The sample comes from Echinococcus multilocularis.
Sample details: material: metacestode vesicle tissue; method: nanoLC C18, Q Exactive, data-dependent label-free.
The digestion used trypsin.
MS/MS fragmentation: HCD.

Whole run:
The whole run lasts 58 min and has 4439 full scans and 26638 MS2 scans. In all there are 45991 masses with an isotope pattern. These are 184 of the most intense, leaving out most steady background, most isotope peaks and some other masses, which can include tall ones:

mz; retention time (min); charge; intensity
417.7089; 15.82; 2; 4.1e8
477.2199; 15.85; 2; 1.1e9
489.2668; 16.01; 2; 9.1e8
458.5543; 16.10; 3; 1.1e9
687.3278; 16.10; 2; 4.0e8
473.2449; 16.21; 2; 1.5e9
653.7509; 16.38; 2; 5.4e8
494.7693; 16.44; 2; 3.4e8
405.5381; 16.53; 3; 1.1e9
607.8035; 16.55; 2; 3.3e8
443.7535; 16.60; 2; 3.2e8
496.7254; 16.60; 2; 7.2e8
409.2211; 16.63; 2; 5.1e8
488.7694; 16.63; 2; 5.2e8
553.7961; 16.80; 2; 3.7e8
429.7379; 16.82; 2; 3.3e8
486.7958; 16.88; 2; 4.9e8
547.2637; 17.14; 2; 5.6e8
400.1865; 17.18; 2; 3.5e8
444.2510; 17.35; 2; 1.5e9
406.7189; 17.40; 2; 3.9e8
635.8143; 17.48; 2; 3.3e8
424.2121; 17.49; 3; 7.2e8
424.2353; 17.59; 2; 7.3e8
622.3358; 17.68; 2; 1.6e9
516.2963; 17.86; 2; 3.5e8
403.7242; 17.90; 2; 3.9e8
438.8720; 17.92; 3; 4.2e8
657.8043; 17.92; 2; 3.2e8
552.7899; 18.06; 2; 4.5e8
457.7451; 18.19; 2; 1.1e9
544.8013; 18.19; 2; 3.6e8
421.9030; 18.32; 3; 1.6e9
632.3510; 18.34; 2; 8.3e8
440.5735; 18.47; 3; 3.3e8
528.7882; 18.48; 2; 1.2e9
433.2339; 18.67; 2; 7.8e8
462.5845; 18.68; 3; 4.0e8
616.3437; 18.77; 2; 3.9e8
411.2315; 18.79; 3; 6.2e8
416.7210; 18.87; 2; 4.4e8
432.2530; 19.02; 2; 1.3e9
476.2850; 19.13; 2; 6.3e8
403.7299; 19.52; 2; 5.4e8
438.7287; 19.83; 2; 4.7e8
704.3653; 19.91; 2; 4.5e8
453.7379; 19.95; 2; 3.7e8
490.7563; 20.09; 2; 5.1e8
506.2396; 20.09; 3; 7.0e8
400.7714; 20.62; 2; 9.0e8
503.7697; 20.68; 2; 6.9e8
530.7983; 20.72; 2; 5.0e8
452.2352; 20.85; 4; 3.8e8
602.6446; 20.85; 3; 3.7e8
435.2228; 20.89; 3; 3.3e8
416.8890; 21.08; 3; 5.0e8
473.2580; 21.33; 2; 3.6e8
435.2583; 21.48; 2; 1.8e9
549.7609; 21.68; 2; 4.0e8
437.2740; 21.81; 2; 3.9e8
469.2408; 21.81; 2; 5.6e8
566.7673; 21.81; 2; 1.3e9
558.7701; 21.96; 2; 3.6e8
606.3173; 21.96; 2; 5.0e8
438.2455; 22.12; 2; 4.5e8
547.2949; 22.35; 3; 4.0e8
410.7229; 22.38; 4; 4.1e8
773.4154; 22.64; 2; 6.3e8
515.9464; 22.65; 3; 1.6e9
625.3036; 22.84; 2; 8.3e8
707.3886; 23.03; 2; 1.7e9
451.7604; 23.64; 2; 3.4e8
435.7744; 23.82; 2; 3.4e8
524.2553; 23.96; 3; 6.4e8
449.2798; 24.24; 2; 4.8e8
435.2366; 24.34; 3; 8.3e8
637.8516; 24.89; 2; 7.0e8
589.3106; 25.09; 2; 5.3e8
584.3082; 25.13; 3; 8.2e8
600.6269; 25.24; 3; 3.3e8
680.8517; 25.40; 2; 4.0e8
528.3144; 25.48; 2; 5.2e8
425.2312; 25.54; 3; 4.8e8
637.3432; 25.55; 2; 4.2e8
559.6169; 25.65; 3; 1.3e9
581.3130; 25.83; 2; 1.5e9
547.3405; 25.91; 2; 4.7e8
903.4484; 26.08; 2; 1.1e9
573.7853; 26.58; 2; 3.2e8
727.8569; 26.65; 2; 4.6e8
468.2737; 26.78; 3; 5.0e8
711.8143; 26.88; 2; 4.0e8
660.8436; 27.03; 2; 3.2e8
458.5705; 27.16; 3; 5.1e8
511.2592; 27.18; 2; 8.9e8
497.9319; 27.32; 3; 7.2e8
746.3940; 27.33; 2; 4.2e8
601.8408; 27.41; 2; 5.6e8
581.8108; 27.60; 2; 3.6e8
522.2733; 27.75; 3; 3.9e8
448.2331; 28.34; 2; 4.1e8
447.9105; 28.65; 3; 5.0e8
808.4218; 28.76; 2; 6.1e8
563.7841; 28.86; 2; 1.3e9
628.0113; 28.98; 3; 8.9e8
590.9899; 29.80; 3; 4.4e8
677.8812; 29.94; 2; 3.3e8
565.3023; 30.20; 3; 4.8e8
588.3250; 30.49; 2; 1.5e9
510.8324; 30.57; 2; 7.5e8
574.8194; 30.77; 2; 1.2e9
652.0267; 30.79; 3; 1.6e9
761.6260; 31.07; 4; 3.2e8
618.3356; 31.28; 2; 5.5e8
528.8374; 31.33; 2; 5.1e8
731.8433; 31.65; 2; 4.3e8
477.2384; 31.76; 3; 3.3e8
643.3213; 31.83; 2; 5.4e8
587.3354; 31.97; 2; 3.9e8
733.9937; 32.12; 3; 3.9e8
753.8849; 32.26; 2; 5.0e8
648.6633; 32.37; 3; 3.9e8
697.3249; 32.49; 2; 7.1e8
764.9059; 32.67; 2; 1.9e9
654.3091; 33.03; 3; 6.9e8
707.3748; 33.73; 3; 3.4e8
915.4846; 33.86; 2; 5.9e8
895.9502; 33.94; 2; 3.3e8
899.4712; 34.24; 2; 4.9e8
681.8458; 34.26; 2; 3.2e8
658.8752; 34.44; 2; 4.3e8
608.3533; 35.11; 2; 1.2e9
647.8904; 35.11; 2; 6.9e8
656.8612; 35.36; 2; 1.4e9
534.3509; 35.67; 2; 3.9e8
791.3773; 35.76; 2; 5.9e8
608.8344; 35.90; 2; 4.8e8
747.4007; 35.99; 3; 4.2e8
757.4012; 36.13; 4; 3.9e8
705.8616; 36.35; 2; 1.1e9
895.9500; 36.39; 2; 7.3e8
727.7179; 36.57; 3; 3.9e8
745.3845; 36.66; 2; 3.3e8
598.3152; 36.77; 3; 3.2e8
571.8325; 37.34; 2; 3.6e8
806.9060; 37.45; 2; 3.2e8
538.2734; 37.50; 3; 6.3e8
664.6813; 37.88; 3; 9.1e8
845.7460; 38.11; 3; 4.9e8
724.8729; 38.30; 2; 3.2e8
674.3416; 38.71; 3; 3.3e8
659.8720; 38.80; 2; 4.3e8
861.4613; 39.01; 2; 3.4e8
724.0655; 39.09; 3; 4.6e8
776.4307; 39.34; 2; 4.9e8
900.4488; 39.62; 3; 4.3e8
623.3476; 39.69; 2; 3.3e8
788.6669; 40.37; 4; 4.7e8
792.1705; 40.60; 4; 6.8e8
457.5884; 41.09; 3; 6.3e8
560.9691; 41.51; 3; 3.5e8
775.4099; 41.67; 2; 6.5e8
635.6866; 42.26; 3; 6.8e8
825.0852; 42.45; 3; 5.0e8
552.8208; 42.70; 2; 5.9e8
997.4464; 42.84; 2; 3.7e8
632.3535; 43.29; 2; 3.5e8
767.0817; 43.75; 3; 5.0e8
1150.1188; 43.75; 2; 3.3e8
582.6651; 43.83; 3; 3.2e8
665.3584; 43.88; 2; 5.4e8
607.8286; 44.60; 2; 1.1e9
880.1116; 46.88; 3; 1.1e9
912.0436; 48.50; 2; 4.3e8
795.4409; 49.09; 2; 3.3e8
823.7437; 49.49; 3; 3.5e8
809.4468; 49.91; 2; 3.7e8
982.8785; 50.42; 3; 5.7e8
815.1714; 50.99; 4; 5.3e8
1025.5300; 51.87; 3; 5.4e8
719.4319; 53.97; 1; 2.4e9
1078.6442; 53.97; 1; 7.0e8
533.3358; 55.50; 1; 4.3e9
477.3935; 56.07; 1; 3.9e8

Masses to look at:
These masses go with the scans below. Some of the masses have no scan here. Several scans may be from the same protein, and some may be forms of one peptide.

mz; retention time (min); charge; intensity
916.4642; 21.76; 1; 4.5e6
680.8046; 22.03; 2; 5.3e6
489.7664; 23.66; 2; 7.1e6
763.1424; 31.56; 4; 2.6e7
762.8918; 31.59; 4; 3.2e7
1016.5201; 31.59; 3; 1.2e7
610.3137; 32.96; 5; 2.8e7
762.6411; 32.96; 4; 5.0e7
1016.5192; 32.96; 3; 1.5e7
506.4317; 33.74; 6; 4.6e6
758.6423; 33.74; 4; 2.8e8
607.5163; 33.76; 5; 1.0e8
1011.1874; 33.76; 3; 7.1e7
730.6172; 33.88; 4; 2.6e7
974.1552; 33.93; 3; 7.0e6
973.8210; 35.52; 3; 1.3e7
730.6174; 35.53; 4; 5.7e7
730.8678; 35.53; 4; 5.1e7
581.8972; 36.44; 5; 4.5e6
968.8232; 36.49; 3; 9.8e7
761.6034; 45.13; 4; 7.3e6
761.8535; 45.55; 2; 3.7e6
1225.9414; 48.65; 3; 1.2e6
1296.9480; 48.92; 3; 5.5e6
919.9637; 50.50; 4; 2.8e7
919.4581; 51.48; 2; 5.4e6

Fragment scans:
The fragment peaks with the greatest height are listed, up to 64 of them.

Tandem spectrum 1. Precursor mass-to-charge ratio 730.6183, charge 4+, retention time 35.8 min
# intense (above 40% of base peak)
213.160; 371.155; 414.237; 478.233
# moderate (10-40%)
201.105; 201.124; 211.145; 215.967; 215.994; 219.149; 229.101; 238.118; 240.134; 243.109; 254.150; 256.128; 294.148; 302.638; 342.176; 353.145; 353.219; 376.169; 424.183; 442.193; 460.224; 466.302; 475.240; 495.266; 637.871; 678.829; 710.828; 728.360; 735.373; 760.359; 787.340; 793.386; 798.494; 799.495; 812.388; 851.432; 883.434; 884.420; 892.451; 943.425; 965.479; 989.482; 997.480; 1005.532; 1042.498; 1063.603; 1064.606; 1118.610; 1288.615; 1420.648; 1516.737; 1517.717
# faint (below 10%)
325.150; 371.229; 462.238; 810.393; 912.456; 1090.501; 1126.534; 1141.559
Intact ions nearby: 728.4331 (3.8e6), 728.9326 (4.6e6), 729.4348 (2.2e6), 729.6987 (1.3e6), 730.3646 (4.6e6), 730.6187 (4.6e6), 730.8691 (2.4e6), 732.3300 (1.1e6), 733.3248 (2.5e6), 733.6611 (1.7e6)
Proposed peptide: VIISAPSADAPMFVVGVNHEKYDPSM(+15.99)K selected as M+1, highly likely, 90%
Peaks accounted for: 213.160 [b(2)] | 238.118 [int(SAP-H2O)] | 256.128 [int(SAP)] | 294.148 [y(2)] | 371.155 [int(PSAD)] | 376.169 [int(PMF)] | 414.237 [y(4)-CH4SO] | 442.193 [int(PSADA)] | 460.224 [y(4)-H2O] | 466.302 [b(5)-H2O] | 475.240 [int(PMFV)] | 478.233 [y(4)] | 678.829 [y(12)-CH4SO 2+] | 710.828 [y(12) 2+] | 760.359 [y(13) 2+] | 812.388 [y(22) 3+] | 851.432 [y(15)-CH4SO 2+] | 883.434 [y(15) 2+] | 884.420 [y(7)] | 965.479 [y(17)-CH4SO 2+] | 997.480 [y(17) 2+] | 1090.501 [y(19) 2+] | 1420.648 [y(12)]

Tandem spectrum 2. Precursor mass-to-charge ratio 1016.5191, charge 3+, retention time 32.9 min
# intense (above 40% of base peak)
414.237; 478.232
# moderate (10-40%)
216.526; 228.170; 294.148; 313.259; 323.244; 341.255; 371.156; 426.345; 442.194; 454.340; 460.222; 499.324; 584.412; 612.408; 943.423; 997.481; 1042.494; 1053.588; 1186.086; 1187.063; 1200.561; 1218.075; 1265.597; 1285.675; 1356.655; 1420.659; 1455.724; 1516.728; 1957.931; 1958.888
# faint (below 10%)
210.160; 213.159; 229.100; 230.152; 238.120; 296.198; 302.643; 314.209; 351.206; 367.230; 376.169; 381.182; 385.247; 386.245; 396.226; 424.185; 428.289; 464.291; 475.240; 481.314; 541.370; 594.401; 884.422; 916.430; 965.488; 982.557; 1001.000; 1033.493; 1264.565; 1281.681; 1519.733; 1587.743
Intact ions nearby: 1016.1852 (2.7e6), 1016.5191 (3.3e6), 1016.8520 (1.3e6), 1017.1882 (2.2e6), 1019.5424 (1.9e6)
Proposed peptide: KVIISAPSADAPMFVVGVNHEKYDPSM(+15.99)K selected as M+1, almost certain, 99%
Peaks accounted for: 210.160 [b(2)-H2O] | 213.159 [int(VI)] | 228.170 [b(2)] | 229.100 [int(PM)] | 230.152 [y(2)-CH4SO] | 294.148 [y(2)] | 296.198 [int(IIS-H2O)] | 313.259 [a(3)] | 314.209 [int(IIS)] | 323.244 [b(3)-H2O] | 341.255 [b(3)] | 371.156 [int(PSAD)] | 376.169 [int(PMF)] | 381.182 [y(3)] | 385.247 [int(IISA)] | 414.237 [y(4)-CH4SO] | 426.345 [a(4)] | 442.194 [int(PSADA)] | 454.340 [b(4)] | 460.222 [y(4)-H2O] | 475.240 [int(PMFV)] | 478.232 [y(4)] | 541.370 [b(5)] | 584.412 [a(6)] | 594.401 [b(6)-H2O] | 612.408 [b(6)] | 884.422 [y(7)] | 982.557 [b(10)] | 997.481 [y(17) 2+] | 1053.588 [b(11)] | 1200.561 [y(10)-CH4SO] | 1218.075 [y(22) 2+] | 1264.565 [y(10)] | 1281.681 [b(13)] | 1356.655 [y(12)-CH4SO] | 1420.659 [y(12)] | 1455.724 [y(13)-CH4SO] | 1519.733 [y(13)]

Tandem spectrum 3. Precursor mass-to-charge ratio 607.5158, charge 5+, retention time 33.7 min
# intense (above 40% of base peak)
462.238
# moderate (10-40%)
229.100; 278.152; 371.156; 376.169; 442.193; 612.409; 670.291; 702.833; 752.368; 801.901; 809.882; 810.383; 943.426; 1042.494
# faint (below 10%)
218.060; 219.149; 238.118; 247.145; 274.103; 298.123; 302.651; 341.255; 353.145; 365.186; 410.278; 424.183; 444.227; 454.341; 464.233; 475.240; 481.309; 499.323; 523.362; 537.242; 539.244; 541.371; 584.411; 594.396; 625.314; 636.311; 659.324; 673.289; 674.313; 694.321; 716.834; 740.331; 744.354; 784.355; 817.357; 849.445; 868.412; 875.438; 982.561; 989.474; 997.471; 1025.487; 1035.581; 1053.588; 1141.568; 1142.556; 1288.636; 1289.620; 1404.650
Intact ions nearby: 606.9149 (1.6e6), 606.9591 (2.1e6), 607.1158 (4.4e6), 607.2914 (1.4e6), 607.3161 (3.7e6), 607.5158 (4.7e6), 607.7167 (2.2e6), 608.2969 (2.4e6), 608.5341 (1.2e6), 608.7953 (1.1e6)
Proposed peptide: KVIISAPSADAPMFVVGVNHEKYDPSMK selected as M+3, almost certain, 99%
Peaks accounted for: 219.149 [int(FV-CO)] | 229.100 [int(PM)] | 247.145 [int(FV)] | 274.103 [int(SAD)] | 278.152 [y(2)] | 341.255 [b(3)] | 365.186 [y(3)] | 371.156 [int(PSAD)] | 376.169 [int(PMF)] | 442.193 [int(PSADA)] | 444.227 [y(4)-H2O] | 454.341 [b(4)] | 462.238 [y(4)] | 475.240 [int(PMFV)] | 523.362 [b(5)-H2O] | 539.244 [int(PSADAP)] | 541.371 [b(5)] | 584.411 [a(6)] | 594.396 [b(6)-H2O] | 612.409 [b(6)] | 674.313 [y(11) 2+] | 694.321 [y(12)-NH3 2+] | 702.833 [y(12) 2+] | 740.331 [y(6)] | 752.368 [y(13) 2+] | 801.901 [y(14) 2+] | 868.412 [y(7)] | 875.438 [y(15) 2+] | 982.561 [b(10)] | 989.474 [y(17) 2+] | 997.471 [y(8)] | 1035.581 [b(11)-H2O] | 1053.588 [b(11)] | 1404.650 [y(12)]

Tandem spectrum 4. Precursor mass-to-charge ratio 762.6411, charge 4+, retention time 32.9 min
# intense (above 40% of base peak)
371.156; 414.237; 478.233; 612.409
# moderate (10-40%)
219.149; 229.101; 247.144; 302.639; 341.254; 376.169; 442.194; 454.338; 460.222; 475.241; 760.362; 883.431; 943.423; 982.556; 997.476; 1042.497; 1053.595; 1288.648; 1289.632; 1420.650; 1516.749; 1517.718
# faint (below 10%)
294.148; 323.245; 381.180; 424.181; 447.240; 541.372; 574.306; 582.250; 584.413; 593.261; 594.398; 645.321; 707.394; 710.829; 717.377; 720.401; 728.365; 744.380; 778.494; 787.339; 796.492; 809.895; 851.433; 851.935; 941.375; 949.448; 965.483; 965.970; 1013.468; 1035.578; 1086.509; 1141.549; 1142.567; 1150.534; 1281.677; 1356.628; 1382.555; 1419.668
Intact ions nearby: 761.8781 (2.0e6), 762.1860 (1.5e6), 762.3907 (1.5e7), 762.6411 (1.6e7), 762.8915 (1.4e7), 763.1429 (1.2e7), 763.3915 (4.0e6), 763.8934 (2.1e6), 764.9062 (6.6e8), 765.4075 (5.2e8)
Proposed peptide: KVIISAPSADAPMFVVGVNHEKYDPSM(+15.99)K selected as M+1, almost certain, 99%
Peaks accounted for: 219.149 [int(FV-CO)] | 229.101 [int(PM)] | 247.144 [int(FV)] | 294.148 [y(2)] | 323.245 [b(3)-H2O] | 341.254 [b(3)] | 371.156 [int(PSAD)] | 376.169 [int(PMF)] | 381.180 [y(3)] | 414.237 [y(4)-CH4SO] | 442.194 [int(PSADA)] | 454.338 [b(4)] | 460.222 [y(4)-H2O] | 478.233 [y(4)] | 541.372 [b(5)] | 574.306 [int(PMFVV)] | 584.413 [a(6)] | 593.261 [y(5)] | 594.398 [b(6)-H2O] | 612.409 [b(6)] | 710.829 [y(12) 2+] | 728.365 [y(13)-CH4SO 2+] | 760.362 [y(13) 2+] | 796.492 [b(8)] | 809.895 [y(14) 2+] | 851.433 [y(15)-CH4SO 2+] | 851.935 [y(15)-CH4SO 2+ iso1] | 883.431 [y(15) 2+] | 965.483 [y(17)-CH4SO 2+] | 982.556 [b(10)] | 997.476 [y(17) 2+] | 1013.468 [y(8)] | 1035.578 [b(11)-H2O] | 1053.595 [b(11)] | 1281.677 [b(13)] | 1420.650 [y(12)]

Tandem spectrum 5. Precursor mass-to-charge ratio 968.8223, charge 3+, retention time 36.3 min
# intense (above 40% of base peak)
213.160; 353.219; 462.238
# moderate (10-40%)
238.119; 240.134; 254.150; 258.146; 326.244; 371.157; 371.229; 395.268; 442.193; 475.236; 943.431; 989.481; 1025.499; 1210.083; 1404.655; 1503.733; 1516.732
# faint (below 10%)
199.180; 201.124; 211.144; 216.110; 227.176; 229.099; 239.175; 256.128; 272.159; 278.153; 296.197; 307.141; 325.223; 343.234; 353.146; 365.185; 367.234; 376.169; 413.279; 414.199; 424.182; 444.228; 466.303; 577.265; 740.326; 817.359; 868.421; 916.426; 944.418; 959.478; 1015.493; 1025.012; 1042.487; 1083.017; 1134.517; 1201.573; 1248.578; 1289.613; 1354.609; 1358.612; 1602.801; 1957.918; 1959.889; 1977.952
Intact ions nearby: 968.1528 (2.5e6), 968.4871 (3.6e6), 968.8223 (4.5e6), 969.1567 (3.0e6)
Proposed peptide: VIISAPSADAPMFVVGVNHEKYDPSMK selected as M+2, almost certain, 99%
Peaks accounted for: 199.180 [int(II-CO)] | 201.124 [int(IS)] | 213.160 [b(2)] | 227.176 [int(II)] | 229.099 [int(PM)] | 238.119 [int(SAP-H2O)] | 240.134 [int(EK-H2O)] | 254.150 [int(ISA-H2O)] | 256.128 [int(SAP)] | 258.146 [int(EK)] | 272.159 [int(ISA)] | 278.153 [y(2)] | 326.244 [b(3)] | 365.185 [y(3)] | 371.157 [int(PSAD)] | 376.169 [int(PMF)] | 395.268 [b(4)-H2O] | 413.279 [b(4)] | 442.193 [int(PSADA)] | 444.228 [y(4)-H2O] | 462.238 [y(4)] | 466.303 [b(5)-H2O] | 475.236 [int(PMFV)] | 577.265 [y(5)] | 740.326 [y(6)] | 868.421 [y(7)] | 989.481 [y(17) 2+] | 1025.012 [y(18) 2+] | 1134.517 [y(9)] | 1201.573 [y(22)-NH3 2+] | 1210.083 [y(22) 2+] | 1248.578 [y(10)] | 1404.655 [y(12)] | 1503.733 [y(13)] | 1602.801 [y(14)] | 1977.952 [y(17)]

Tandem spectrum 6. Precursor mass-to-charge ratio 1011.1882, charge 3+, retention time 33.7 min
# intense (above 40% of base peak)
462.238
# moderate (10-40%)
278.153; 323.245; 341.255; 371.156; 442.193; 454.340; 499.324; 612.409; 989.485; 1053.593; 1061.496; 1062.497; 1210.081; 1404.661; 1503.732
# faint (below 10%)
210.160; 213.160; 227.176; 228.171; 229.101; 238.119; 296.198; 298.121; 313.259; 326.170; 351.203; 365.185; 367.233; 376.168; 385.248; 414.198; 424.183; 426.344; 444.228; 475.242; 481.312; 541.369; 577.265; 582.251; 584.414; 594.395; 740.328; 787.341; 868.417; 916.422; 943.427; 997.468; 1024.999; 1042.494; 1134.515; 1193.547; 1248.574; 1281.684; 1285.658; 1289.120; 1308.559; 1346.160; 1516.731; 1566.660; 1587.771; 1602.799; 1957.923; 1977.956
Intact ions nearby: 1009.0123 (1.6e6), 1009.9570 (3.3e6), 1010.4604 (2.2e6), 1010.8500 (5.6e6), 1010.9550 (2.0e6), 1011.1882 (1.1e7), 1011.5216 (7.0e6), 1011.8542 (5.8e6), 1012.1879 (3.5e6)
Proposed peptide: KVIISAPSADAPMFVVGVNHEKYDPSMK selected as M+1, almost certain, 99%
Peaks accounted for: 210.160 [b(2)-H2O] | 213.160 [int(VI)] | 227.176 [int(II)] | 228.171 [b(2)] | 229.101 [int(PM)] | 278.153 [y(2)] | 313.259 [a(3)] | 323.245 [b(3)-H2O] | 341.255 [b(3)] | 365.185 [y(3)] | 371.156 [int(PSAD)] | 376.168 [int(PMF)] | 385.248 [int(IISA)] | 426.344 [a(4)] | 442.193 [int(PSADA)] | 444.228 [y(4)-H2O] | 454.340 [b(4)] | 462.238 [y(4)] | 541.369 [b(5)] | 577.265 [y(5)] | 584.414 [a(6)] | 594.395 [b(6)-H2O] | 612.409 [b(6)] | 740.328 [y(6)] | 868.417 [y(7)] | 989.485 [y(17) 2+] | 997.468 [y(8)] | 1024.999 [y(18) 2+] | 1053.593 [b(11)] | 1134.515 [y(9)] | 1210.081 [y(22) 2+] | 1248.574 [y(10)] | 1281.684 [b(13)] | 1289.120 [y(24) 2+] | 1404.661 [y(12)] | 1503.732 [y(13)] | 1602.799 [y(14)] | 1977.956 [y(17)]

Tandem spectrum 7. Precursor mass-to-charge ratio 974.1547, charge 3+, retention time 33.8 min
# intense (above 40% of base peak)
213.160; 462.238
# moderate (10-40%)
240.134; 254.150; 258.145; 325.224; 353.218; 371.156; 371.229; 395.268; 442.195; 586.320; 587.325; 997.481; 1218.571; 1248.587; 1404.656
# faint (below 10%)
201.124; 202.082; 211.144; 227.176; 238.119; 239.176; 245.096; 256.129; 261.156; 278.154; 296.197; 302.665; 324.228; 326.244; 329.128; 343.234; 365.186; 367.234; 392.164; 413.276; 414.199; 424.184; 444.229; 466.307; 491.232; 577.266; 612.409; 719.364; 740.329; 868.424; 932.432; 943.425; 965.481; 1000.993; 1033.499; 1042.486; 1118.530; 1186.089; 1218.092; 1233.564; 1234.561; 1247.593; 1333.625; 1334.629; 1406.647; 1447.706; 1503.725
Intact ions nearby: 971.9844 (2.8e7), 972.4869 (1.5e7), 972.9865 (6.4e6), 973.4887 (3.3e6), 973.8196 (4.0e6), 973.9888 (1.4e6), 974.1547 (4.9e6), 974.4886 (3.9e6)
Proposed peptide: VIISAPSADAPM(+15.99)FVVGVNHEKYDPSMK selected as M+2, almost certain, 99%
Peaks accounted for: 201.124 [int(IS)] | 213.160 [b(2)] | 227.176 [int(II)] | 238.119 [int(SAP-H2O)] | 240.134 [int(EK-H2O)] | 245.096 [int(PM(+15.99))] | 256.129 [int(SAP)] | 258.145 [int(EK)] | 278.154 [y(2)] | 326.244 [b(3)] | 365.186 [y(3)] | 371.156 [int(PSAD)] | 392.164 [int(PM(+15.99)F)] | 395.268 [b(4)-H2O] | 413.276 [b(4)] | 442.195 [int(PSADA)] | 444.229 [y(4)-H2O] | 462.238 [y(4)] | 466.307 [b(5)-H2O] | 491.232 [int(PM(+15.99)FV)] | 577.266 [y(5)] | 740.329 [y(6)] | 868.424 [y(7)] | 1404.656 [y(12)] | 1503.725 [y(13)]

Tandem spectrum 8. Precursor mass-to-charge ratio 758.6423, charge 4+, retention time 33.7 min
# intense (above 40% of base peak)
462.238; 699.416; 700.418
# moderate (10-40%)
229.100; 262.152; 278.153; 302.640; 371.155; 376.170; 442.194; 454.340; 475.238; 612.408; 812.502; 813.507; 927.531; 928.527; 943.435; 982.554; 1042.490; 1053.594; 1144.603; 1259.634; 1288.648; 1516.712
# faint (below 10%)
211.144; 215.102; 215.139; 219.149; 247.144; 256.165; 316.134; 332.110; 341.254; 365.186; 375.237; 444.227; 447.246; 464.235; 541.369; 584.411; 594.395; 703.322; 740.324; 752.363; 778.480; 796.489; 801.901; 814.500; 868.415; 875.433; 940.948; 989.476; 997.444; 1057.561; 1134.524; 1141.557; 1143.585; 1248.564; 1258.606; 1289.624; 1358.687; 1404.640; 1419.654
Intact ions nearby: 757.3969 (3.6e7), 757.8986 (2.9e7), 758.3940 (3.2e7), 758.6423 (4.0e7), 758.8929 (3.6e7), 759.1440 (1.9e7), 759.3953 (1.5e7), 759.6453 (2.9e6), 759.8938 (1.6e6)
Proposed peptide: KVIISAPSADAPMFVVGVNHEKYDPSMK selected as M+1, almost certain, 99%
Peaks accounted for: 211.144 [b(2)-NH3] | 256.165 [int(VVG)] | 278.153 [y(2)] | 316.134 [int(PSM)] | 341.254 [b(3)] | 365.186 [y(3)] | 371.155 [int(PSAD)] | 376.170 [int(PMF)] | 442.194 [int(PSADA)] | 444.227 [y(4)-H2O] | 454.340 [b(4)] | 462.238 [y(4)] | 475.238 [int(PMFV)] | 541.369 [b(5)] | 584.411 [a(6)] | 594.395 [b(6)-H2O] | 612.408 [b(6)] | 740.324 [y(6)] | 752.363 [y(13) 2+] | 778.480 [b(8)-H2O] | 796.489 [b(8)] | 801.901 [y(14) 2+] | 868.415 [y(7)] | 875.433 [y(15) 2+] | 940.948 [y(16) 2+] | 982.554 [b(10)] | 989.476 [y(17) 2+] | 1053.594 [b(11)] | 1134.524 [y(9)] | 1248.564 [y(10)] | 1404.640 [y(12)]

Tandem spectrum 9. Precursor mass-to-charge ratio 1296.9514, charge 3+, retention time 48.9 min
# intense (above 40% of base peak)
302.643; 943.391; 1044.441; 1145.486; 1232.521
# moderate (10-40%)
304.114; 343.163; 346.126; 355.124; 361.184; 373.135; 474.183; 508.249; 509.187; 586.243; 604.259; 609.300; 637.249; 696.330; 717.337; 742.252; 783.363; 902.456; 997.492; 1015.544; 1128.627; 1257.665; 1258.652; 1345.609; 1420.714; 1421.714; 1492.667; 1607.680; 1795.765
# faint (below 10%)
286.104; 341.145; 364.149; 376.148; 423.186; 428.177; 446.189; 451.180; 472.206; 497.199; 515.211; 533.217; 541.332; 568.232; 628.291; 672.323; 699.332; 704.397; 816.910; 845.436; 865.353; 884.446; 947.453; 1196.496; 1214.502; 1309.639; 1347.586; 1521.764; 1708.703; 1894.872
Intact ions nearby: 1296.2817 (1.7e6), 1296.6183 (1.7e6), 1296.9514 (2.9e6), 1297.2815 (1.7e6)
Proposed peptide: AASESSALKGILEYTEDQVVSTDFLSTTC(+57.02)SSTFDAR selected as M+2, almost certain, 98%
Peaks accounted for: 286.104 [int(SES-H2O)] | 304.114 [int(SES)] | 341.145 [b(4)-H2O] | 343.163 [int(DQV)] | 346.126 [int(TED)] | 355.124 [int(EDQ-H2O)] | 361.184 [y(3)] | 364.149 [int(TDF)] | 373.135 [int(EDQ)] | 423.186 [int(SSTF)] | 428.177 [b(5)-H2O] | 446.189 [b(5)] | 451.180 [int(STDF)] | 472.206 [y(8) 2+] | 474.183 [int(TEDQ)] | 508.249 [y(4)] | 509.187 [int(YTED)] | 515.211 [b(6)-H2O] | 533.217 [b(6)] | 586.243 [b(7)-H2O] | 604.259 [b(7)] | 609.300 [y(5)] | 696.330 [y(6)] | 699.332 [b(8)-H2O] | 717.337 [b(8)] | 783.363 [y(7)] | 816.910 [b(16)-H2O 2+] | 845.436 [b(9)] | 884.446 [b(10)-H2O] | 902.456 [b(10)] | 943.391 [y(8)] | 947.453 [b(18) 2+] | 1015.544 [b(11)] | 1044.441 [y(9)] | 1128.627 [b(12)] | 1145.486 [y(10)] | 1214.502 [y(11)-H2O] | 1232.521 [y(11)] | 1257.665 [b(13)] | 1345.609 [y(12)] | 1420.714 [b(14)] | 1421.714 [b(14) iso1] | 1492.667 [y(13)] | 1521.764 [b(15)] | 1607.680 [y(14)] | 1795.765 [y(16)] | 1894.872 [y(17)]

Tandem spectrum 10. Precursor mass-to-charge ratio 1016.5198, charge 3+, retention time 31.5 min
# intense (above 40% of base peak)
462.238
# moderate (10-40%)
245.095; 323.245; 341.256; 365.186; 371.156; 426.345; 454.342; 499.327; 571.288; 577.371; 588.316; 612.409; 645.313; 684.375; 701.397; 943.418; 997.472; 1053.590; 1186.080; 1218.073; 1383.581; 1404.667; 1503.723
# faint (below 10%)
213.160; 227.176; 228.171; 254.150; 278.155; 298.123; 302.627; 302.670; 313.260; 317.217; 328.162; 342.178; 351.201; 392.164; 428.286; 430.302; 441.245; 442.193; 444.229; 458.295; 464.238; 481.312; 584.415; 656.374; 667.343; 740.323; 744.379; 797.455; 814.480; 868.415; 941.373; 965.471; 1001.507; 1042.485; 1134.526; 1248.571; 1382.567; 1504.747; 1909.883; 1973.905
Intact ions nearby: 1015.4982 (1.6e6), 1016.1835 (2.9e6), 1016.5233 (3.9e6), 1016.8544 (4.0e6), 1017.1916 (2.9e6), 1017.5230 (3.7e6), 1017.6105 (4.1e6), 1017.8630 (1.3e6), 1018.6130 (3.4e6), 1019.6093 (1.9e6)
Proposed peptide: KVIISAPSADAPM(+15.99)FVVGVNHEKYDPSMK selected as M+1, almost certain, 99%
Peaks accounted for: 213.160 [int(VI)] | 227.176 [int(II)] | 228.171 [b(2)] | 245.095 [int(PM(+15.99))] | 278.155 [y(2)] | 313.260 [a(3)] | 323.245 [b(3)-H2O] | 341.256 [b(3)] | 365.186 [y(3)] | 371.156 [int(PSAD)] | 392.164 [int(PM(+15.99)F)] | 426.345 [a(4)] | 442.193 [int(PSADA)] | 444.229 [y(4)-H2O] | 454.342 [b(4)] | 462.238 [y(4)] | 584.415 [a(6)] | 612.409 [b(6)] | 740.323 [y(6)] | 868.415 [y(7)] | 997.472 [y(8)] | 1053.590 [b(11)] | 1134.526 [y(9)] | 1186.080 [y(22)-CH4SO 2+] | 1218.073 [y(22) 2+] | 1248.571 [y(10)] | 1404.667 [y(12)] | 1503.723 [y(13)]

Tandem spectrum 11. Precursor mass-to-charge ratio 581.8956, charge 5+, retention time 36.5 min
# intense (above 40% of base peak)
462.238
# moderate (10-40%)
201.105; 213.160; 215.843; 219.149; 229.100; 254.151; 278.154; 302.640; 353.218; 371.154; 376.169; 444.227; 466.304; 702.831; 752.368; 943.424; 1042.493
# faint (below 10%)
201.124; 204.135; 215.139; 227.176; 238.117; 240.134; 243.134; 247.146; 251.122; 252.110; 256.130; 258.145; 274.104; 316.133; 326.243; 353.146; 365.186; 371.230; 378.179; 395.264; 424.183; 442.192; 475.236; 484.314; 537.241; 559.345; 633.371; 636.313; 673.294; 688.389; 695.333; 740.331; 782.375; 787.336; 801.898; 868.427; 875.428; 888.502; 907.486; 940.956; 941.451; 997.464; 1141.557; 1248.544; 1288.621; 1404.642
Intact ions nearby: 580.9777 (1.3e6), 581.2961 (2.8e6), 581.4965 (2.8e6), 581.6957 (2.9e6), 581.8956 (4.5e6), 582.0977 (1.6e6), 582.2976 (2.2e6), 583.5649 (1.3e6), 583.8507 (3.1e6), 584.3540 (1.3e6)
Proposed peptide: VIISAPSADAPMFVVGVNHEKYDPSMK selected as M+3, almost certain, 99%
Peaks accounted for: 201.105 [int(PM-CO)] | 201.124 [int(IS)] | 213.160 [b(2)] | 219.149 [int(FV-CO)] | 227.176 [int(II)] | 229.100 [int(PM)] | 238.117 [int(SAP-H2O)] | 240.134 [int(EK-H2O)] | 247.146 [int(FV)] | 252.110 [int(NH)] | 256.130 [int(SAP)] | 258.145 [int(EK)] | 274.104 [int(SAD)] | 278.154 [y(2)] | 316.133 [int(PSM)] | 326.243 [b(3)] | 365.186 [y(3)] | 371.154 [int(PSAD)] | 376.169 [int(PMF)] | 395.264 [b(4)-H2O] | 442.192 [int(PSADA)] | 444.227 [y(4)-H2O] | 462.238 [y(4)] | 466.304 [b(5)-H2O] | 475.236 [int(PMFV)] | 484.314 [b(5)] | 702.831 [y(12) 2+] | 740.331 [y(6)] | 752.368 [y(13) 2+] | 801.898 [y(14) 2+] | 868.427 [y(7)] | 875.428 [y(15) 2+] | 907.486 [b(10)-H2O] | 940.956 [y(16) 2+] | 941.451 [y(16) 2+ iso1] | 997.464 [y(8)] | 1404.642 [y(12)]

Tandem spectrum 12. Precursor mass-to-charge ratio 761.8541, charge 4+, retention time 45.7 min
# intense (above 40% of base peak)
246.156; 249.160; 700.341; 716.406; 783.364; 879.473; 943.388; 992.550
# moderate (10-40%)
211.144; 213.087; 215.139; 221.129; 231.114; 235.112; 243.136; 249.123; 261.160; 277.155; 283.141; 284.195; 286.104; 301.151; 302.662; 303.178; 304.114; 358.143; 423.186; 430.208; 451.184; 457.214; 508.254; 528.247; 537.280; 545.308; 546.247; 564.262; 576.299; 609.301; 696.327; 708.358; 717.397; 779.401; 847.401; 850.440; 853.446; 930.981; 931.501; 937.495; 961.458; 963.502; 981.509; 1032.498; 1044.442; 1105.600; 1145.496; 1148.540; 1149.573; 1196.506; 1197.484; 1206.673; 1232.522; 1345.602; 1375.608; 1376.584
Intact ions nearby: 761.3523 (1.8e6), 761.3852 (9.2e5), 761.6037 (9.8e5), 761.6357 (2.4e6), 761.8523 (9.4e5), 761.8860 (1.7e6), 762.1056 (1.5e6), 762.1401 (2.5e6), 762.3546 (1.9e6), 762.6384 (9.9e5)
Proposed peptide: GILEYTEDQVVSTDFLSTTC(+57.02)SSTFDAR selected as M+2, almost certain, 99%
Peaks accounted for: 246.156 [y(2)] | 284.195 [b(3)] | 286.104 [int(STD-H2O)] | 304.114 [int(STD)] | 423.186 [int(SSTF)] | 451.184 [int(STDF)] | 508.254 [y(4)] | 576.299 [b(5)] | 609.301 [y(5)] | 696.327 [y(6)] | 783.364 [y(7)] | 943.388 [y(8)] | 1044.442 [y(9)] | 1145.496 [y(10)] | 1148.540 [b(10)] | 1232.522 [y(11)] | 1345.602 [y(12)]

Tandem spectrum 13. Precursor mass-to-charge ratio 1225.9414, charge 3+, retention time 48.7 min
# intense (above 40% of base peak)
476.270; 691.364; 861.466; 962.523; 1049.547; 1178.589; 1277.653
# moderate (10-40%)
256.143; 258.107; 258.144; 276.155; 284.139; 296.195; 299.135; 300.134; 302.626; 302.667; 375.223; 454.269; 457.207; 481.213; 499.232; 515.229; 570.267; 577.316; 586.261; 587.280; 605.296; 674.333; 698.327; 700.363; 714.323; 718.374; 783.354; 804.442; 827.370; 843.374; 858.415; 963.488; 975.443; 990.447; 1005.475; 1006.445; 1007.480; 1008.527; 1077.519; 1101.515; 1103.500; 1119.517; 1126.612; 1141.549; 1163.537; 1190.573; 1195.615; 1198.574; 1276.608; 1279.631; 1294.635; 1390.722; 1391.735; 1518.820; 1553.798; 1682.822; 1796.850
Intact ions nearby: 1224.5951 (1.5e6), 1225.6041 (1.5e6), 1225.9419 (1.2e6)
Proposed peptide: ITVFQEM(+15.99)SASAIPWSQAGAEYIVESTGINTTVEK selected as M+2, highly likely, 90%
Peaks accounted for: 256.143 [int(PW-CO)] | 258.107 [int(QE)] | 258.144 [y(2)-H2O] | 276.155 [y(2)] | 284.139 [int(PW)] | 296.195 [b(3)-H2O] | 375.223 [y(3)] | 476.270 [y(4)] | 499.232 [int(PWSQ)] | 570.267 [int(PWSQA)] | 577.316 [y(5)] | 674.333 [y(6)-NH3] | 691.364 [y(6)] | 700.363 [b(6)-H2O] | 718.374 [b(6)] | 804.442 [y(7)] | 861.466 [y(8)] | 962.523 [y(9)] | 1005.475 [b(9)-H2O] | 1006.445 [b(9)-NH3] | 1049.547 [y(10)] | 1163.537 [b(11)-H2O] | 1178.589 [y(11)] | 1190.573 [y(22) 2+] | 1276.608 [b(12)-H2O] | 1277.653 [y(12)] | 1294.635 [b(12)] | 1390.722 [y(13)] | 1391.735 [y(13) iso1] | 1553.798 [y(14)] | 1682.822 [y(15)]

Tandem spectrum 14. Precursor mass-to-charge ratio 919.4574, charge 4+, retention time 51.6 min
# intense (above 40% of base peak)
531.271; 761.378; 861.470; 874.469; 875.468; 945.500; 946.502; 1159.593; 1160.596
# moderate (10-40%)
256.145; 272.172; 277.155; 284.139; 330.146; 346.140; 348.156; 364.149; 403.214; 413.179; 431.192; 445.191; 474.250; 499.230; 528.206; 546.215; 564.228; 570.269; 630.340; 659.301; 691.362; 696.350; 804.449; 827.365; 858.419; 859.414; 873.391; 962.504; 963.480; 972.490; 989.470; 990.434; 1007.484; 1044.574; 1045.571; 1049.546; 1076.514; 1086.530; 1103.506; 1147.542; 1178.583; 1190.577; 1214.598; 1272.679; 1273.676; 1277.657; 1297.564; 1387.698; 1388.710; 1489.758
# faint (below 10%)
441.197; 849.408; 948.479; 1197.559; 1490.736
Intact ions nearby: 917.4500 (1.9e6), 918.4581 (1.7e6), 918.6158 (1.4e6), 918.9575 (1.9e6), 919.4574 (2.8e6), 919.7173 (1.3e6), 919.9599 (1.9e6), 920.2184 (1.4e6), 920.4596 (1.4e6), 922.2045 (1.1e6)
Proposed peptide: ITVFQEMSASAIPW(+15.99)SQAGAEYIVESTGINTTVEK selected as M+1, about even, 60% / ITVFQEMSASAIP(+15.99)WSQAGAEYIVESTGINTTVEK selected as M+1, less likely, 15% / ITVFQEM(+15.99)SASAIPWSQAGAEYIVESTGINTTVEK selected as M+1, less likely, 15%
Peaks accounted for under the best match: 346.140 [int(AEY-H2O)] | 364.149 [int(AEY)] | 630.340 [y(12)-H2O 2+] | 691.362 [y(6)] | 804.449 [y(7)] | 849.408 [b(7)] | 861.470 [y(8)] | 945.500 [y(9)-NH3] | 946.502 [y(9)-NH3 iso1] | 962.504 [y(9)] | 989.470 [b(9)-H2O] | 1007.484 [b(9)] | 1049.546 [y(10)] | 1076.514 [b(10)-H2O] | 1147.542 [b(11)-H2O] | 1160.596 [y(11)-H2O] | 1178.583 [y(11)] | 1277.657 [y(12)]

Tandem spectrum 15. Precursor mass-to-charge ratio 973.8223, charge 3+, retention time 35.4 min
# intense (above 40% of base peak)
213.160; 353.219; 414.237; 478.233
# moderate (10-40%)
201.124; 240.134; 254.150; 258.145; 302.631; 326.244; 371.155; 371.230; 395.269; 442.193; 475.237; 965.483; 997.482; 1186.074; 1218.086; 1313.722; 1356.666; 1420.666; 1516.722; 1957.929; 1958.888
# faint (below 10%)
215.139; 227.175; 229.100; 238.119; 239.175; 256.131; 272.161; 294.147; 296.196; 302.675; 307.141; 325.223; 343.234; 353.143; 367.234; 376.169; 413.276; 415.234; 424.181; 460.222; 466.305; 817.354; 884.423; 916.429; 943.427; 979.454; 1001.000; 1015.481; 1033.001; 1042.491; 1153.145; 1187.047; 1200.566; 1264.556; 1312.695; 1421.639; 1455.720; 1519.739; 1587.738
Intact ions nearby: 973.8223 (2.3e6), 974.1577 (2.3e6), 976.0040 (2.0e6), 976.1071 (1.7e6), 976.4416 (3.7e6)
Proposed peptide: VIISAPSADAPMFVVGVNHEKYDPSM(+15.99)K selected as M+1, highly likely, 90%
Peaks accounted for: 213.160 [b(2)] | 238.119 [int(SAP-H2O)] | 254.150 [int(ISA-H2O)] | 256.131 [int(SAP)] | 272.161 [int(ISA)] | 294.147 [y(2)] | 326.244 [b(3)] | 371.155 [int(PSAD)] | 376.169 [int(PMF)] | 395.269 [b(4)-H2O] | 413.276 [b(4)] | 414.237 [y(4)-CH4SO] | 442.193 [int(PSADA)] | 460.222 [y(4)-H2O] | 466.305 [b(5)-H2O] | 475.237 [int(PMFV)] | 478.233 [y(4)] | 884.423 [y(7)] | 965.483 [y(17)-CH4SO 2+] | 997.482 [y(17) 2+] | 1001.000 [y(18)-CH4SO 2+] | 1033.001 [y(18) 2+] | 1186.074 [y(22)-CH4SO 2+] | 1200.566 [y(10)-CH4SO] | 1218.086 [y(22) 2+] | 1264.556 [y(10)] | 1356.666 [y(12)-CH4SO] | 1420.666 [y(12)] | 1455.720 [y(13)-CH4SO] | 1519.739 [y(13)]

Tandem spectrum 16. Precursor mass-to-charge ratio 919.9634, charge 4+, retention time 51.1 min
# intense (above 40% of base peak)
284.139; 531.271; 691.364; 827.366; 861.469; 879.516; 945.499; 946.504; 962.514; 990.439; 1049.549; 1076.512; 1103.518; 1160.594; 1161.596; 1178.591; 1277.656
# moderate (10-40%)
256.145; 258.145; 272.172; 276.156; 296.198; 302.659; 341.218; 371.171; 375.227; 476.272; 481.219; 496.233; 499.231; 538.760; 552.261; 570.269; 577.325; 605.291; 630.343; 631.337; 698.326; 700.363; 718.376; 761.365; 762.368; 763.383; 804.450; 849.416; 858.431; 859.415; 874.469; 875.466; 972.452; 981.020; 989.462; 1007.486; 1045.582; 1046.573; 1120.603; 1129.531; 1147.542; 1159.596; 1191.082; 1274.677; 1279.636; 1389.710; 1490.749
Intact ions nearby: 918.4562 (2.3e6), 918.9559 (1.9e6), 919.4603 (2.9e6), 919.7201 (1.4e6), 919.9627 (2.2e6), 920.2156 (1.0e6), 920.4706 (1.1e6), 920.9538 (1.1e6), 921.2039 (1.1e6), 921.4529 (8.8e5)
Proposed peptide: ITVFQEMSASAIPW(+15.99)SQAGAEYIVESTGINTTVEK selected as M+3, more likely than not, 75% / ITVFQEMSASAIP(+15.99)WSQAGAEYIVESTGINTTVEK selected as M+3, less likely, 10%
Peaks accounted for under the best match: 258.145 [y(2)-H2O] | 276.156 [y(2)] | 296.198 [b(3)-H2O] | 375.227 [y(3)] | 476.272 [y(4)] | 577.325 [y(5)] | 691.364 [y(6)] | 700.363 [b(6)-H2O] | 718.376 [b(6)] | 804.450 [y(7)] | 849.416 [b(7)] | 861.469 [y(8)] | 945.499 [y(9)-NH3] | 946.504 [y(9)-NH3 iso1] | 962.514 [y(9)] | 989.462 [b(9)-H2O] | 1007.486 [b(9)] | 1049.549 [y(10)] | 1076.512 [b(10)-H2O] | 1147.542 [b(11)-H2O] | 1160.594 [y(11)-H2O] | 1161.596 [y(11)-H2O iso1] | 1178.591 [y(11)] | 1277.656 [y(12)]

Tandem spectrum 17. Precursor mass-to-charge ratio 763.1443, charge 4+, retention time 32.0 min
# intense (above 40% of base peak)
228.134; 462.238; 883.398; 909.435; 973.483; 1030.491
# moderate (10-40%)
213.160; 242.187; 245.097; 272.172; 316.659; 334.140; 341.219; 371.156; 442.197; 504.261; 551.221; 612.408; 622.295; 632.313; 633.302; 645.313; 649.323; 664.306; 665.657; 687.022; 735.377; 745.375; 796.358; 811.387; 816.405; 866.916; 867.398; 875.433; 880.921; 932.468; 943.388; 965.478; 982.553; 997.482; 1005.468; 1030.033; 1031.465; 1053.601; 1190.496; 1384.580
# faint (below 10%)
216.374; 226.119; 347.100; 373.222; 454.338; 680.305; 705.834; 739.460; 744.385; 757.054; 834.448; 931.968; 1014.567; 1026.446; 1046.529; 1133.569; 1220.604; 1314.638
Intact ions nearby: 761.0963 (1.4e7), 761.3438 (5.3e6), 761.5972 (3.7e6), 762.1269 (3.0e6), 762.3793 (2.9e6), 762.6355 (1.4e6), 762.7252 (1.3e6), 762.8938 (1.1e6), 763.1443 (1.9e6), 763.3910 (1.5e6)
Proposed peptide: KVIISAPSADAPM(+15.99)FVVGVNHEKYDPSMK selected as M+3, highly likely, 90%
Peaks accounted for: 454.338 [b(4)] | 462.238 [y(4)] | 612.408 [b(6)] | 866.916 [y(15)-NH3 2+] | 875.433 [y(15) 2+] | 973.483 [y(27) 3+] | 982.553 [b(10)] | 1053.601 [b(11)]

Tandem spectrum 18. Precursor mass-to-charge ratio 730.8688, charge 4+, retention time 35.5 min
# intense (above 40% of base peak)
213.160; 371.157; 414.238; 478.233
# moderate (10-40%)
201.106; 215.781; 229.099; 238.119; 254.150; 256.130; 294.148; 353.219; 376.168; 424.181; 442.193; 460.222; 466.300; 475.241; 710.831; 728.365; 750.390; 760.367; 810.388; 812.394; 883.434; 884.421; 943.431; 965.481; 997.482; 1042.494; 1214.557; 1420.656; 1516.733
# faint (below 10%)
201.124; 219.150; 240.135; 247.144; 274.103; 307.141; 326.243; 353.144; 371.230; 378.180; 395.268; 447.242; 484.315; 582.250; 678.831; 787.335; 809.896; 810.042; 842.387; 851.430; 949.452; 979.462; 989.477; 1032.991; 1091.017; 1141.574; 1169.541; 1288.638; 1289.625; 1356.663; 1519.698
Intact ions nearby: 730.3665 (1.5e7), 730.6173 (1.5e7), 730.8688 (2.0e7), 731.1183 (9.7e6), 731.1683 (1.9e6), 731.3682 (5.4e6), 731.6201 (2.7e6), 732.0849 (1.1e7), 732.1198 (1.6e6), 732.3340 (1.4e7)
Proposed peptide: VIISAPSADAPMFVVGVNHEKYDPSM(+15.99)K selected as M+2, almost certain, 99%
Peaks accounted for: 213.160 [b(2)] | 238.119 [int(SAP-H2O)] | 256.130 [int(SAP)] | 274.103 [int(SAD)] | 294.148 [y(2)] | 326.243 [b(3)] | 371.157 [int(PSAD)] | 376.168 [int(PMF)] | 395.268 [b(4)-H2O] | 414.238 [y(4)-CH4SO] | 442.193 [int(PSADA)] | 460.222 [y(4)-H2O] | 466.300 [b(5)-H2O] | 475.241 [int(PMFV)] | 478.233 [y(4)] | 484.315 [b(5)] | 678.831 [y(12)-CH4SO 2+] | 710.831 [y(12) 2+] | 728.365 [y(13)-CH4SO 2+] | 760.367 [y(13) 2+] | 809.896 [y(14) 2+] | 812.394 [y(22) 3+] | 851.430 [y(15)-CH4SO 2+] | 883.434 [y(15) 2+] | 884.421 [y(7)] | 965.481 [y(17)-CH4SO 2+] | 997.482 [y(17) 2+] | 1032.991 [y(18) 2+] | 1169.541 [y(21) 2+] | 1356.663 [y(12)-CH4SO] | 1420.656 [y(12)]

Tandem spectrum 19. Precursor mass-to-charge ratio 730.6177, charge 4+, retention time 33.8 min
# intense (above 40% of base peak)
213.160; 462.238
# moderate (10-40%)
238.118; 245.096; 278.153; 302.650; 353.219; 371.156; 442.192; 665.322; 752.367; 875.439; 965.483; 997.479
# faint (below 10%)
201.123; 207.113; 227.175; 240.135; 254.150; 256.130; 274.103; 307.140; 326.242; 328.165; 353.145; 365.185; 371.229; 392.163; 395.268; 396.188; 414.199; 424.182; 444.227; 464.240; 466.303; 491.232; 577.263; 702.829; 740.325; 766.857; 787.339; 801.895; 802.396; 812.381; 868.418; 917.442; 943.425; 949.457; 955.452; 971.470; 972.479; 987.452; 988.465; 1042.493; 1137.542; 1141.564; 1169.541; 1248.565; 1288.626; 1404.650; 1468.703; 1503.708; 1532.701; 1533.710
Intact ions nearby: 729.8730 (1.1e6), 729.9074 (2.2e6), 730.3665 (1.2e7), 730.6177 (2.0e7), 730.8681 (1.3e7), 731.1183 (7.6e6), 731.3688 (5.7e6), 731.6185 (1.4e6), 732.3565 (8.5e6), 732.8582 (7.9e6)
Proposed peptide: VIISAPSADAPM(+15.99)FVVGVNHEKYDPSMK selected as M+1, almost certain, 99%
Peaks accounted for: 201.123 [int(IS)] | 213.160 [b(2)] | 227.175 [int(II)] | 238.118 [int(SAP-H2O)] | 245.096 [int(PM(+15.99))] | 256.130 [int(SAP)] | 274.103 [int(SAD)] | 278.153 [y(2)] | 326.242 [b(3)] | 365.185 [y(3)] | 371.156 [int(PSAD)] | 392.163 [int(PM(+15.99)F)] | 395.268 [b(4)-H2O] | 442.192 [int(PSADA)] | 444.227 [y(4)-H2O] | 462.238 [y(4)] | 466.303 [b(5)-H2O] | 491.232 [int(PM(+15.99)FV)] | 577.263 [y(5)] | 665.322 [y(17) 3+] | 702.829 [y(12) 2+] | 740.325 [y(6)] | 752.367 [y(13) 2+] | 801.895 [y(14) 2+] | 802.396 [y(14) 2+ iso1] | 812.381 [y(22) 3+] | 868.418 [y(7)] | 875.439 [y(15) 2+] | 988.465 [y(17)-H2O 2+] | 997.479 [y(8)] | 1137.542 [y(21)-CH4SO 2+] | 1169.541 [y(21) 2+] | 1248.565 [y(10)] | 1404.650 [y(12)] | 1503.708 [y(13)]

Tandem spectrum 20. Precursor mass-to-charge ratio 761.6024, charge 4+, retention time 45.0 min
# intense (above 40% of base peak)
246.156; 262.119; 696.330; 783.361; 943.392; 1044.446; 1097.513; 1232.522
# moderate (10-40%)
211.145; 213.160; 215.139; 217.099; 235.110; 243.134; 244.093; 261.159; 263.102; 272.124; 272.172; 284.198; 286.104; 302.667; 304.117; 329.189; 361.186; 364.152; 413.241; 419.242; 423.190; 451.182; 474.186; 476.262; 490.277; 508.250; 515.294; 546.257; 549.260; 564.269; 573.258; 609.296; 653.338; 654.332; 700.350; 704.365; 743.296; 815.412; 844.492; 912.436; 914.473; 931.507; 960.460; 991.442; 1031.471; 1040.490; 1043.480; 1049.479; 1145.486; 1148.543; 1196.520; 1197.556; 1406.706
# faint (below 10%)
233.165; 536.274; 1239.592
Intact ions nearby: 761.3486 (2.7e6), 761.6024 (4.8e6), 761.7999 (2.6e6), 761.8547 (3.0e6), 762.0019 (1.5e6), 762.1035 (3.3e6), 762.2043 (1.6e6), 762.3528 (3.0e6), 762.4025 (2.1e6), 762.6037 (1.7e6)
Proposed peptide: GILEYTEDQVVSTDFLSTTC(+57.02)SSTFDAR selected as M+1, almost certain, 99%
Peaks accounted for: 215.139 [int(LE-CO)] | 233.165 [int(FL-CO)] | 243.134 [int(LE)] | 244.093 [int(DQ)] | 246.156 [y(2)] | 261.159 [int(FL)] | 263.102 [int(DF)] | 284.198 [b(3)] | 361.186 [y(3)] | 364.152 [int(TDF)] | 413.241 [b(4)] | 423.190 [int(SSTF)] | 451.182 [int(STDF)] | 474.186 [int(TEDQ)] | 508.250 [y(4)] | 573.258 [y(10) 2+] | 609.296 [y(5)] | 696.330 [y(6)] | 783.361 [y(7)] | 943.392 [y(8)] | 1031.471 [b(9)-H2O] | 1044.446 [y(9)] | 1049.479 [b(9)] | 1145.486 [y(10)] | 1148.543 [b(10)] | 1232.522 [y(11)]

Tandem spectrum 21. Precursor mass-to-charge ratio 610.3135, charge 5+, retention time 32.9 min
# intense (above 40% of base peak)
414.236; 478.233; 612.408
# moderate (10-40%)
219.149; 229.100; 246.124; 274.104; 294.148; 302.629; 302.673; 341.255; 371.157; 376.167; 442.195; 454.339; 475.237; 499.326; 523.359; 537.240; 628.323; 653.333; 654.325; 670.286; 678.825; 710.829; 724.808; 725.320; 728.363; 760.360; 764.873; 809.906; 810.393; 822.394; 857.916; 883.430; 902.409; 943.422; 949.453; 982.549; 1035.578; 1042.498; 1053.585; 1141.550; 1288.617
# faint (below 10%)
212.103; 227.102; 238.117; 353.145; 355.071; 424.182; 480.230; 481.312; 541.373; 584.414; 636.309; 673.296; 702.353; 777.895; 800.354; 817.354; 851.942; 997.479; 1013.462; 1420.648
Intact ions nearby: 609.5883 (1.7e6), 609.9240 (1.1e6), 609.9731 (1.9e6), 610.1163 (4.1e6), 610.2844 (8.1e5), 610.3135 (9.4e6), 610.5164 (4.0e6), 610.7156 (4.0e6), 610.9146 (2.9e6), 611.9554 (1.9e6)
Proposed peptide: KVIISAPSADAPMFVVGVNHEKYDPSM(+15.99)K selected as M+1, highly likely, 90%
Peaks accounted for: 274.104 [int(SAD)] | 294.148 [y(2)] | 341.255 [b(3)] | 371.157 [int(PSAD)] | 376.167 [int(PMF)] | 414.236 [y(4)-CH4SO] | 442.195 [int(PSADA)] | 454.339 [b(4)] | 475.237 [int(PMFV)] | 478.233 [y(4)] | 523.359 [b(5)-H2O] | 541.373 [b(5)] | 584.414 [a(6)] | 612.408 [b(6)] | 710.829 [y(12) 2+] | 728.363 [y(13)-CH4SO 2+] | 760.360 [y(13) 2+] | 777.895 [y(14)-CH4SO 2+] | 809.906 [y(14) 2+] | 883.430 [y(15) 2+] | 982.549 [b(10)] | 997.479 [y(17) 2+] | 1013.462 [y(8)] | 1035.578 [b(11)-H2O] | 1053.585 [b(11)] | 1420.648 [y(12)]

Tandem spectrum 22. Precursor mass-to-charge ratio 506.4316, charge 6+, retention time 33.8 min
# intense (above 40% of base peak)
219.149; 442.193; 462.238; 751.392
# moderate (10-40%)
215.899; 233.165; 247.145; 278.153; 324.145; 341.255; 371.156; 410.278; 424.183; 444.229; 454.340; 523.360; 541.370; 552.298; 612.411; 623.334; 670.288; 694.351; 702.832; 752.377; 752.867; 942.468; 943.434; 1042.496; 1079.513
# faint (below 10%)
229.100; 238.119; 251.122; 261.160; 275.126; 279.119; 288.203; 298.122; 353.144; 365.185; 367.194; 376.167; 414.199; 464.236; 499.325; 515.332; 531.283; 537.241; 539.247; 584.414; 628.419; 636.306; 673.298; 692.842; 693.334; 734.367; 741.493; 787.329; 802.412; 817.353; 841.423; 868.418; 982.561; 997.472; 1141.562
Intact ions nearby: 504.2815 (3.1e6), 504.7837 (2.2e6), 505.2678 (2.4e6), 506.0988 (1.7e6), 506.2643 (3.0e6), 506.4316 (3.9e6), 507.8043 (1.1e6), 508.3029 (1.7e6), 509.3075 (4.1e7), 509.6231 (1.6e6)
Proposed peptide: KVIISAPSADAPMFVVGVNHEKYDPSMK selected as M+3, highly likely, 90%
Peaks accounted for: 278.153 [y(2)] | 341.255 [b(3)] | 365.185 [y(3)] | 371.156 [int(PSAD)] | 376.167 [int(PMF)] | 442.193 [int(PSADA)] | 444.229 [y(4)-H2O] | 454.340 [b(4)] | 462.238 [y(4)] | 523.360 [b(5)-H2O] | 539.247 [int(PSADAP)] | 541.370 [b(5)] | 584.414 [a(6)] | 612.411 [b(6)] | 702.832 [y(12) 2+] | 752.377 [y(13) 2+] | 868.418 [y(7)] | 982.561 [b(10)] | 997.472 [y(8)]

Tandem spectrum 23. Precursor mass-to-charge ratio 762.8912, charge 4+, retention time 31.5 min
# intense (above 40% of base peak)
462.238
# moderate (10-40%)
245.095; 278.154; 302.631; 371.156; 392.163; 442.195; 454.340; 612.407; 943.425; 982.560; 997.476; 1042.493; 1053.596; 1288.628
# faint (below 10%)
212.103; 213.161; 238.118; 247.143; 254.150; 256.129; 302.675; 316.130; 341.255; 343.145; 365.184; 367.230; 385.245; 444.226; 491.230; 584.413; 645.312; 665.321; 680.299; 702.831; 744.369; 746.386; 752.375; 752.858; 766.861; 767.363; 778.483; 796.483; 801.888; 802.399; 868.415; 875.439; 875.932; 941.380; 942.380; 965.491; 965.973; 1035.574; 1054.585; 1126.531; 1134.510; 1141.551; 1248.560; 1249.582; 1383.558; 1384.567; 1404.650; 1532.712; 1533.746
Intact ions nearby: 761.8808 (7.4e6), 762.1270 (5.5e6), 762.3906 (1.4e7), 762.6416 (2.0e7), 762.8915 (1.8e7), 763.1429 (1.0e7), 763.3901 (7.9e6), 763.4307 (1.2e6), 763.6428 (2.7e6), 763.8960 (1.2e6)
Proposed peptide: KVIISAPSADAPM(+15.99)FVVGVNHEKYDPSMK selected as M+2, almost certain, 99%
Peaks accounted for: 213.161 [int(VI)] | 238.118 [int(SAP-H2O)] | 245.095 [int(PM(+15.99))] | 247.143 [int(FV)] | 256.129 [int(SAP)] | 278.154 [y(2)] | 316.130 [int(APM(+15.99))] | 341.255 [b(3)] | 365.184 [y(3)] | 371.156 [int(PSAD)] | 385.245 [int(IISA)] | 392.163 [int(PM(+15.99)F)] | 442.195 [int(PSADA)] | 444.226 [y(4)-H2O] | 454.340 [b(4)] | 462.238 [y(4)] | 491.230 [int(PM(+15.99)FV)] | 584.413 [a(6)] | 612.407 [b(6)] | 665.321 [y(17) 3+] | 702.831 [y(12) 2+] | 746.386 [p-CH4SO 4+] | 752.375 [y(13) 2+] | 778.483 [b(8)-H2O] | 796.483 [b(8)] | 801.888 [y(14) 2+] | 868.415 [y(7)] | 875.439 [y(15) 2+] | 982.560 [b(10)] | 997.476 [y(8)] | 1035.574 [b(11)-H2O] | 1053.596 [b(11)] | 1134.510 [y(9)] | 1248.560 [y(10)] | 1404.650 [y(12)]

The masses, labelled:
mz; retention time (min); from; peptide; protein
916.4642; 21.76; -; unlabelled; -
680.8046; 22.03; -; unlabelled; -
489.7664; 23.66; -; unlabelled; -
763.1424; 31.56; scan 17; KVIISAPSADAPM(+15.99)FVVGVNHEKYDPSMK selected as M+3; a variant or close relative of Glyceraldehyde-3-phosphate dehydrogenase (Q27652)
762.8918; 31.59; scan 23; KVIISAPSADAPM(+15.99)FVVGVNHEKYDPSMK selected as M+2; a variant or close relative of Glyceraldehyde-3-phosphate dehydrogenase (Q27652)
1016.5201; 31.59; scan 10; KVIISAPSADAPM(+15.99)FVVGVNHEKYDPSMK selected as M+1; a variant or close relative of Glyceraldehyde-3-phosphate dehydrogenase (Q27652)
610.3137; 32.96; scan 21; KVIISAPSADAPMFVVGVNHEKYDPSM(+15.99)K selected as M+1; a variant or close relative of Glyceraldehyde-3-phosphate dehydrogenase (Q27652)
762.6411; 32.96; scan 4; KVIISAPSADAPMFVVGVNHEKYDPSM(+15.99)K selected as M+1; a variant or close relative of Glyceraldehyde-3-phosphate dehydrogenase (Q27652)
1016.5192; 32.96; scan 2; KVIISAPSADAPMFVVGVNHEKYDPSM(+15.99)K selected as M+1; a variant or close relative of Glyceraldehyde-3-phosphate dehydrogenase (Q27652)
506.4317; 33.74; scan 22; KVIISAPSADAPMFVVGVNHEKYDPSMK selected as M+3; a variant or close relative of Glyceraldehyde-3-phosphate dehydrogenase (Q27652)
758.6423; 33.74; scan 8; KVIISAPSADAPMFVVGVNHEKYDPSMK selected as M+1; a variant or close relative of Glyceraldehyde-3-phosphate dehydrogenase (Q27652)
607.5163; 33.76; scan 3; KVIISAPSADAPMFVVGVNHEKYDPSMK selected as M+3; a variant or close relative of Glyceraldehyde-3-phosphate dehydrogenase (Q27652)
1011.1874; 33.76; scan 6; KVIISAPSADAPMFVVGVNHEKYDPSMK selected as M+1; a variant or close relative of Glyceraldehyde-3-phosphate dehydrogenase (Q27652)
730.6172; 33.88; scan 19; VIISAPSADAPM(+15.99)FVVGVNHEKYDPSMK selected as M+1; a variant or close relative of Glyceraldehyde-3-phosphate dehydrogenase (Q27652)
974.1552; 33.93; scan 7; VIISAPSADAPM(+15.99)FVVGVNHEKYDPSMK selected as M+2; a variant or close relative of Glyceraldehyde-3-phosphate dehydrogenase (Q27652)
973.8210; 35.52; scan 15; VIISAPSADAPMFVVGVNHEKYDPSM(+15.99)K selected as M+1; a variant or close relative of Glyceraldehyde-3-phosphate dehydrogenase (Q27652)
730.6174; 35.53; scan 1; VIISAPSADAPMFVVGVNHEKYDPSM(+15.99)K selected as M+1; a variant or close relative of Glyceraldehyde-3-phosphate dehydrogenase (Q27652)
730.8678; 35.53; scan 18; VIISAPSADAPMFVVGVNHEKYDPSM(+15.99)K selected as M+2; a variant or close relative of Glyceraldehyde-3-phosphate dehydrogenase (Q27652)
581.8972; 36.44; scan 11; VIISAPSADAPMFVVGVNHEKYDPSMK selected as M+3; a variant or close relative of Glyceraldehyde-3-phosphate dehydrogenase (Q27652)
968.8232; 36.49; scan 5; VIISAPSADAPMFVVGVNHEKYDPSMK selected as M+2; a variant or close relative of Glyceraldehyde-3-phosphate dehydrogenase (Q27652)
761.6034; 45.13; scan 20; GILEYTEDQVVSTDFLSTTC(+57.02)SSTFDAR selected as M+1; a variant or close relative of Glyceraldehyde-3-phosphate dehydrogenase (Q27652)
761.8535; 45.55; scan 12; GILEYTEDQVVSTDFLSTTC(+57.02)SSTFDAR selected as M+2; a variant or close relative of Glyceraldehyde-3-phosphate dehydrogenase (Q27652)
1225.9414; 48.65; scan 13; ITVFQEM(+15.99)SASAIPWSQAGAEYIVESTGINTTVEK selected as M+2; a variant or close relative of Glyceraldehyde-3-phosphate dehydrogenase (Q27652)
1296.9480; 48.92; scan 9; AASESSALKGILEYTEDQVVSTDFLSTTC(+57.02)SSTFDAR selected as M+2; a variant or close relative of Glyceraldehyde-3-phosphate dehydrogenase (Q27652)
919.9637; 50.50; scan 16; ITVFQEMSASAIPW(+15.99)SQAGAEYIVESTGINTTVEK selected as M+3 (site uncertain); a variant or close relative of Glyceraldehyde-3-phosphate dehydrogenase (Q27652)
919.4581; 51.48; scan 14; ITVFQEMSASAIPW(+15.99)SQAGAEYIVESTGINTTVEK selected as M+1 (site uncertain); a variant or close relative of Glyceraldehyde-3-phosphate dehydrogenase (Q27652)

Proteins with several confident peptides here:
- Scans 1, 2, 3, 4, 5, 6, 7, 8, 9, 10, 11, 12, 13, 14, 15, 16, 17, 18, 19, 20, 21, 22 and 23: 5 peptides of Glyceraldehyde-3-phosphate dehydrogenase (Q27652) or of its close relatives.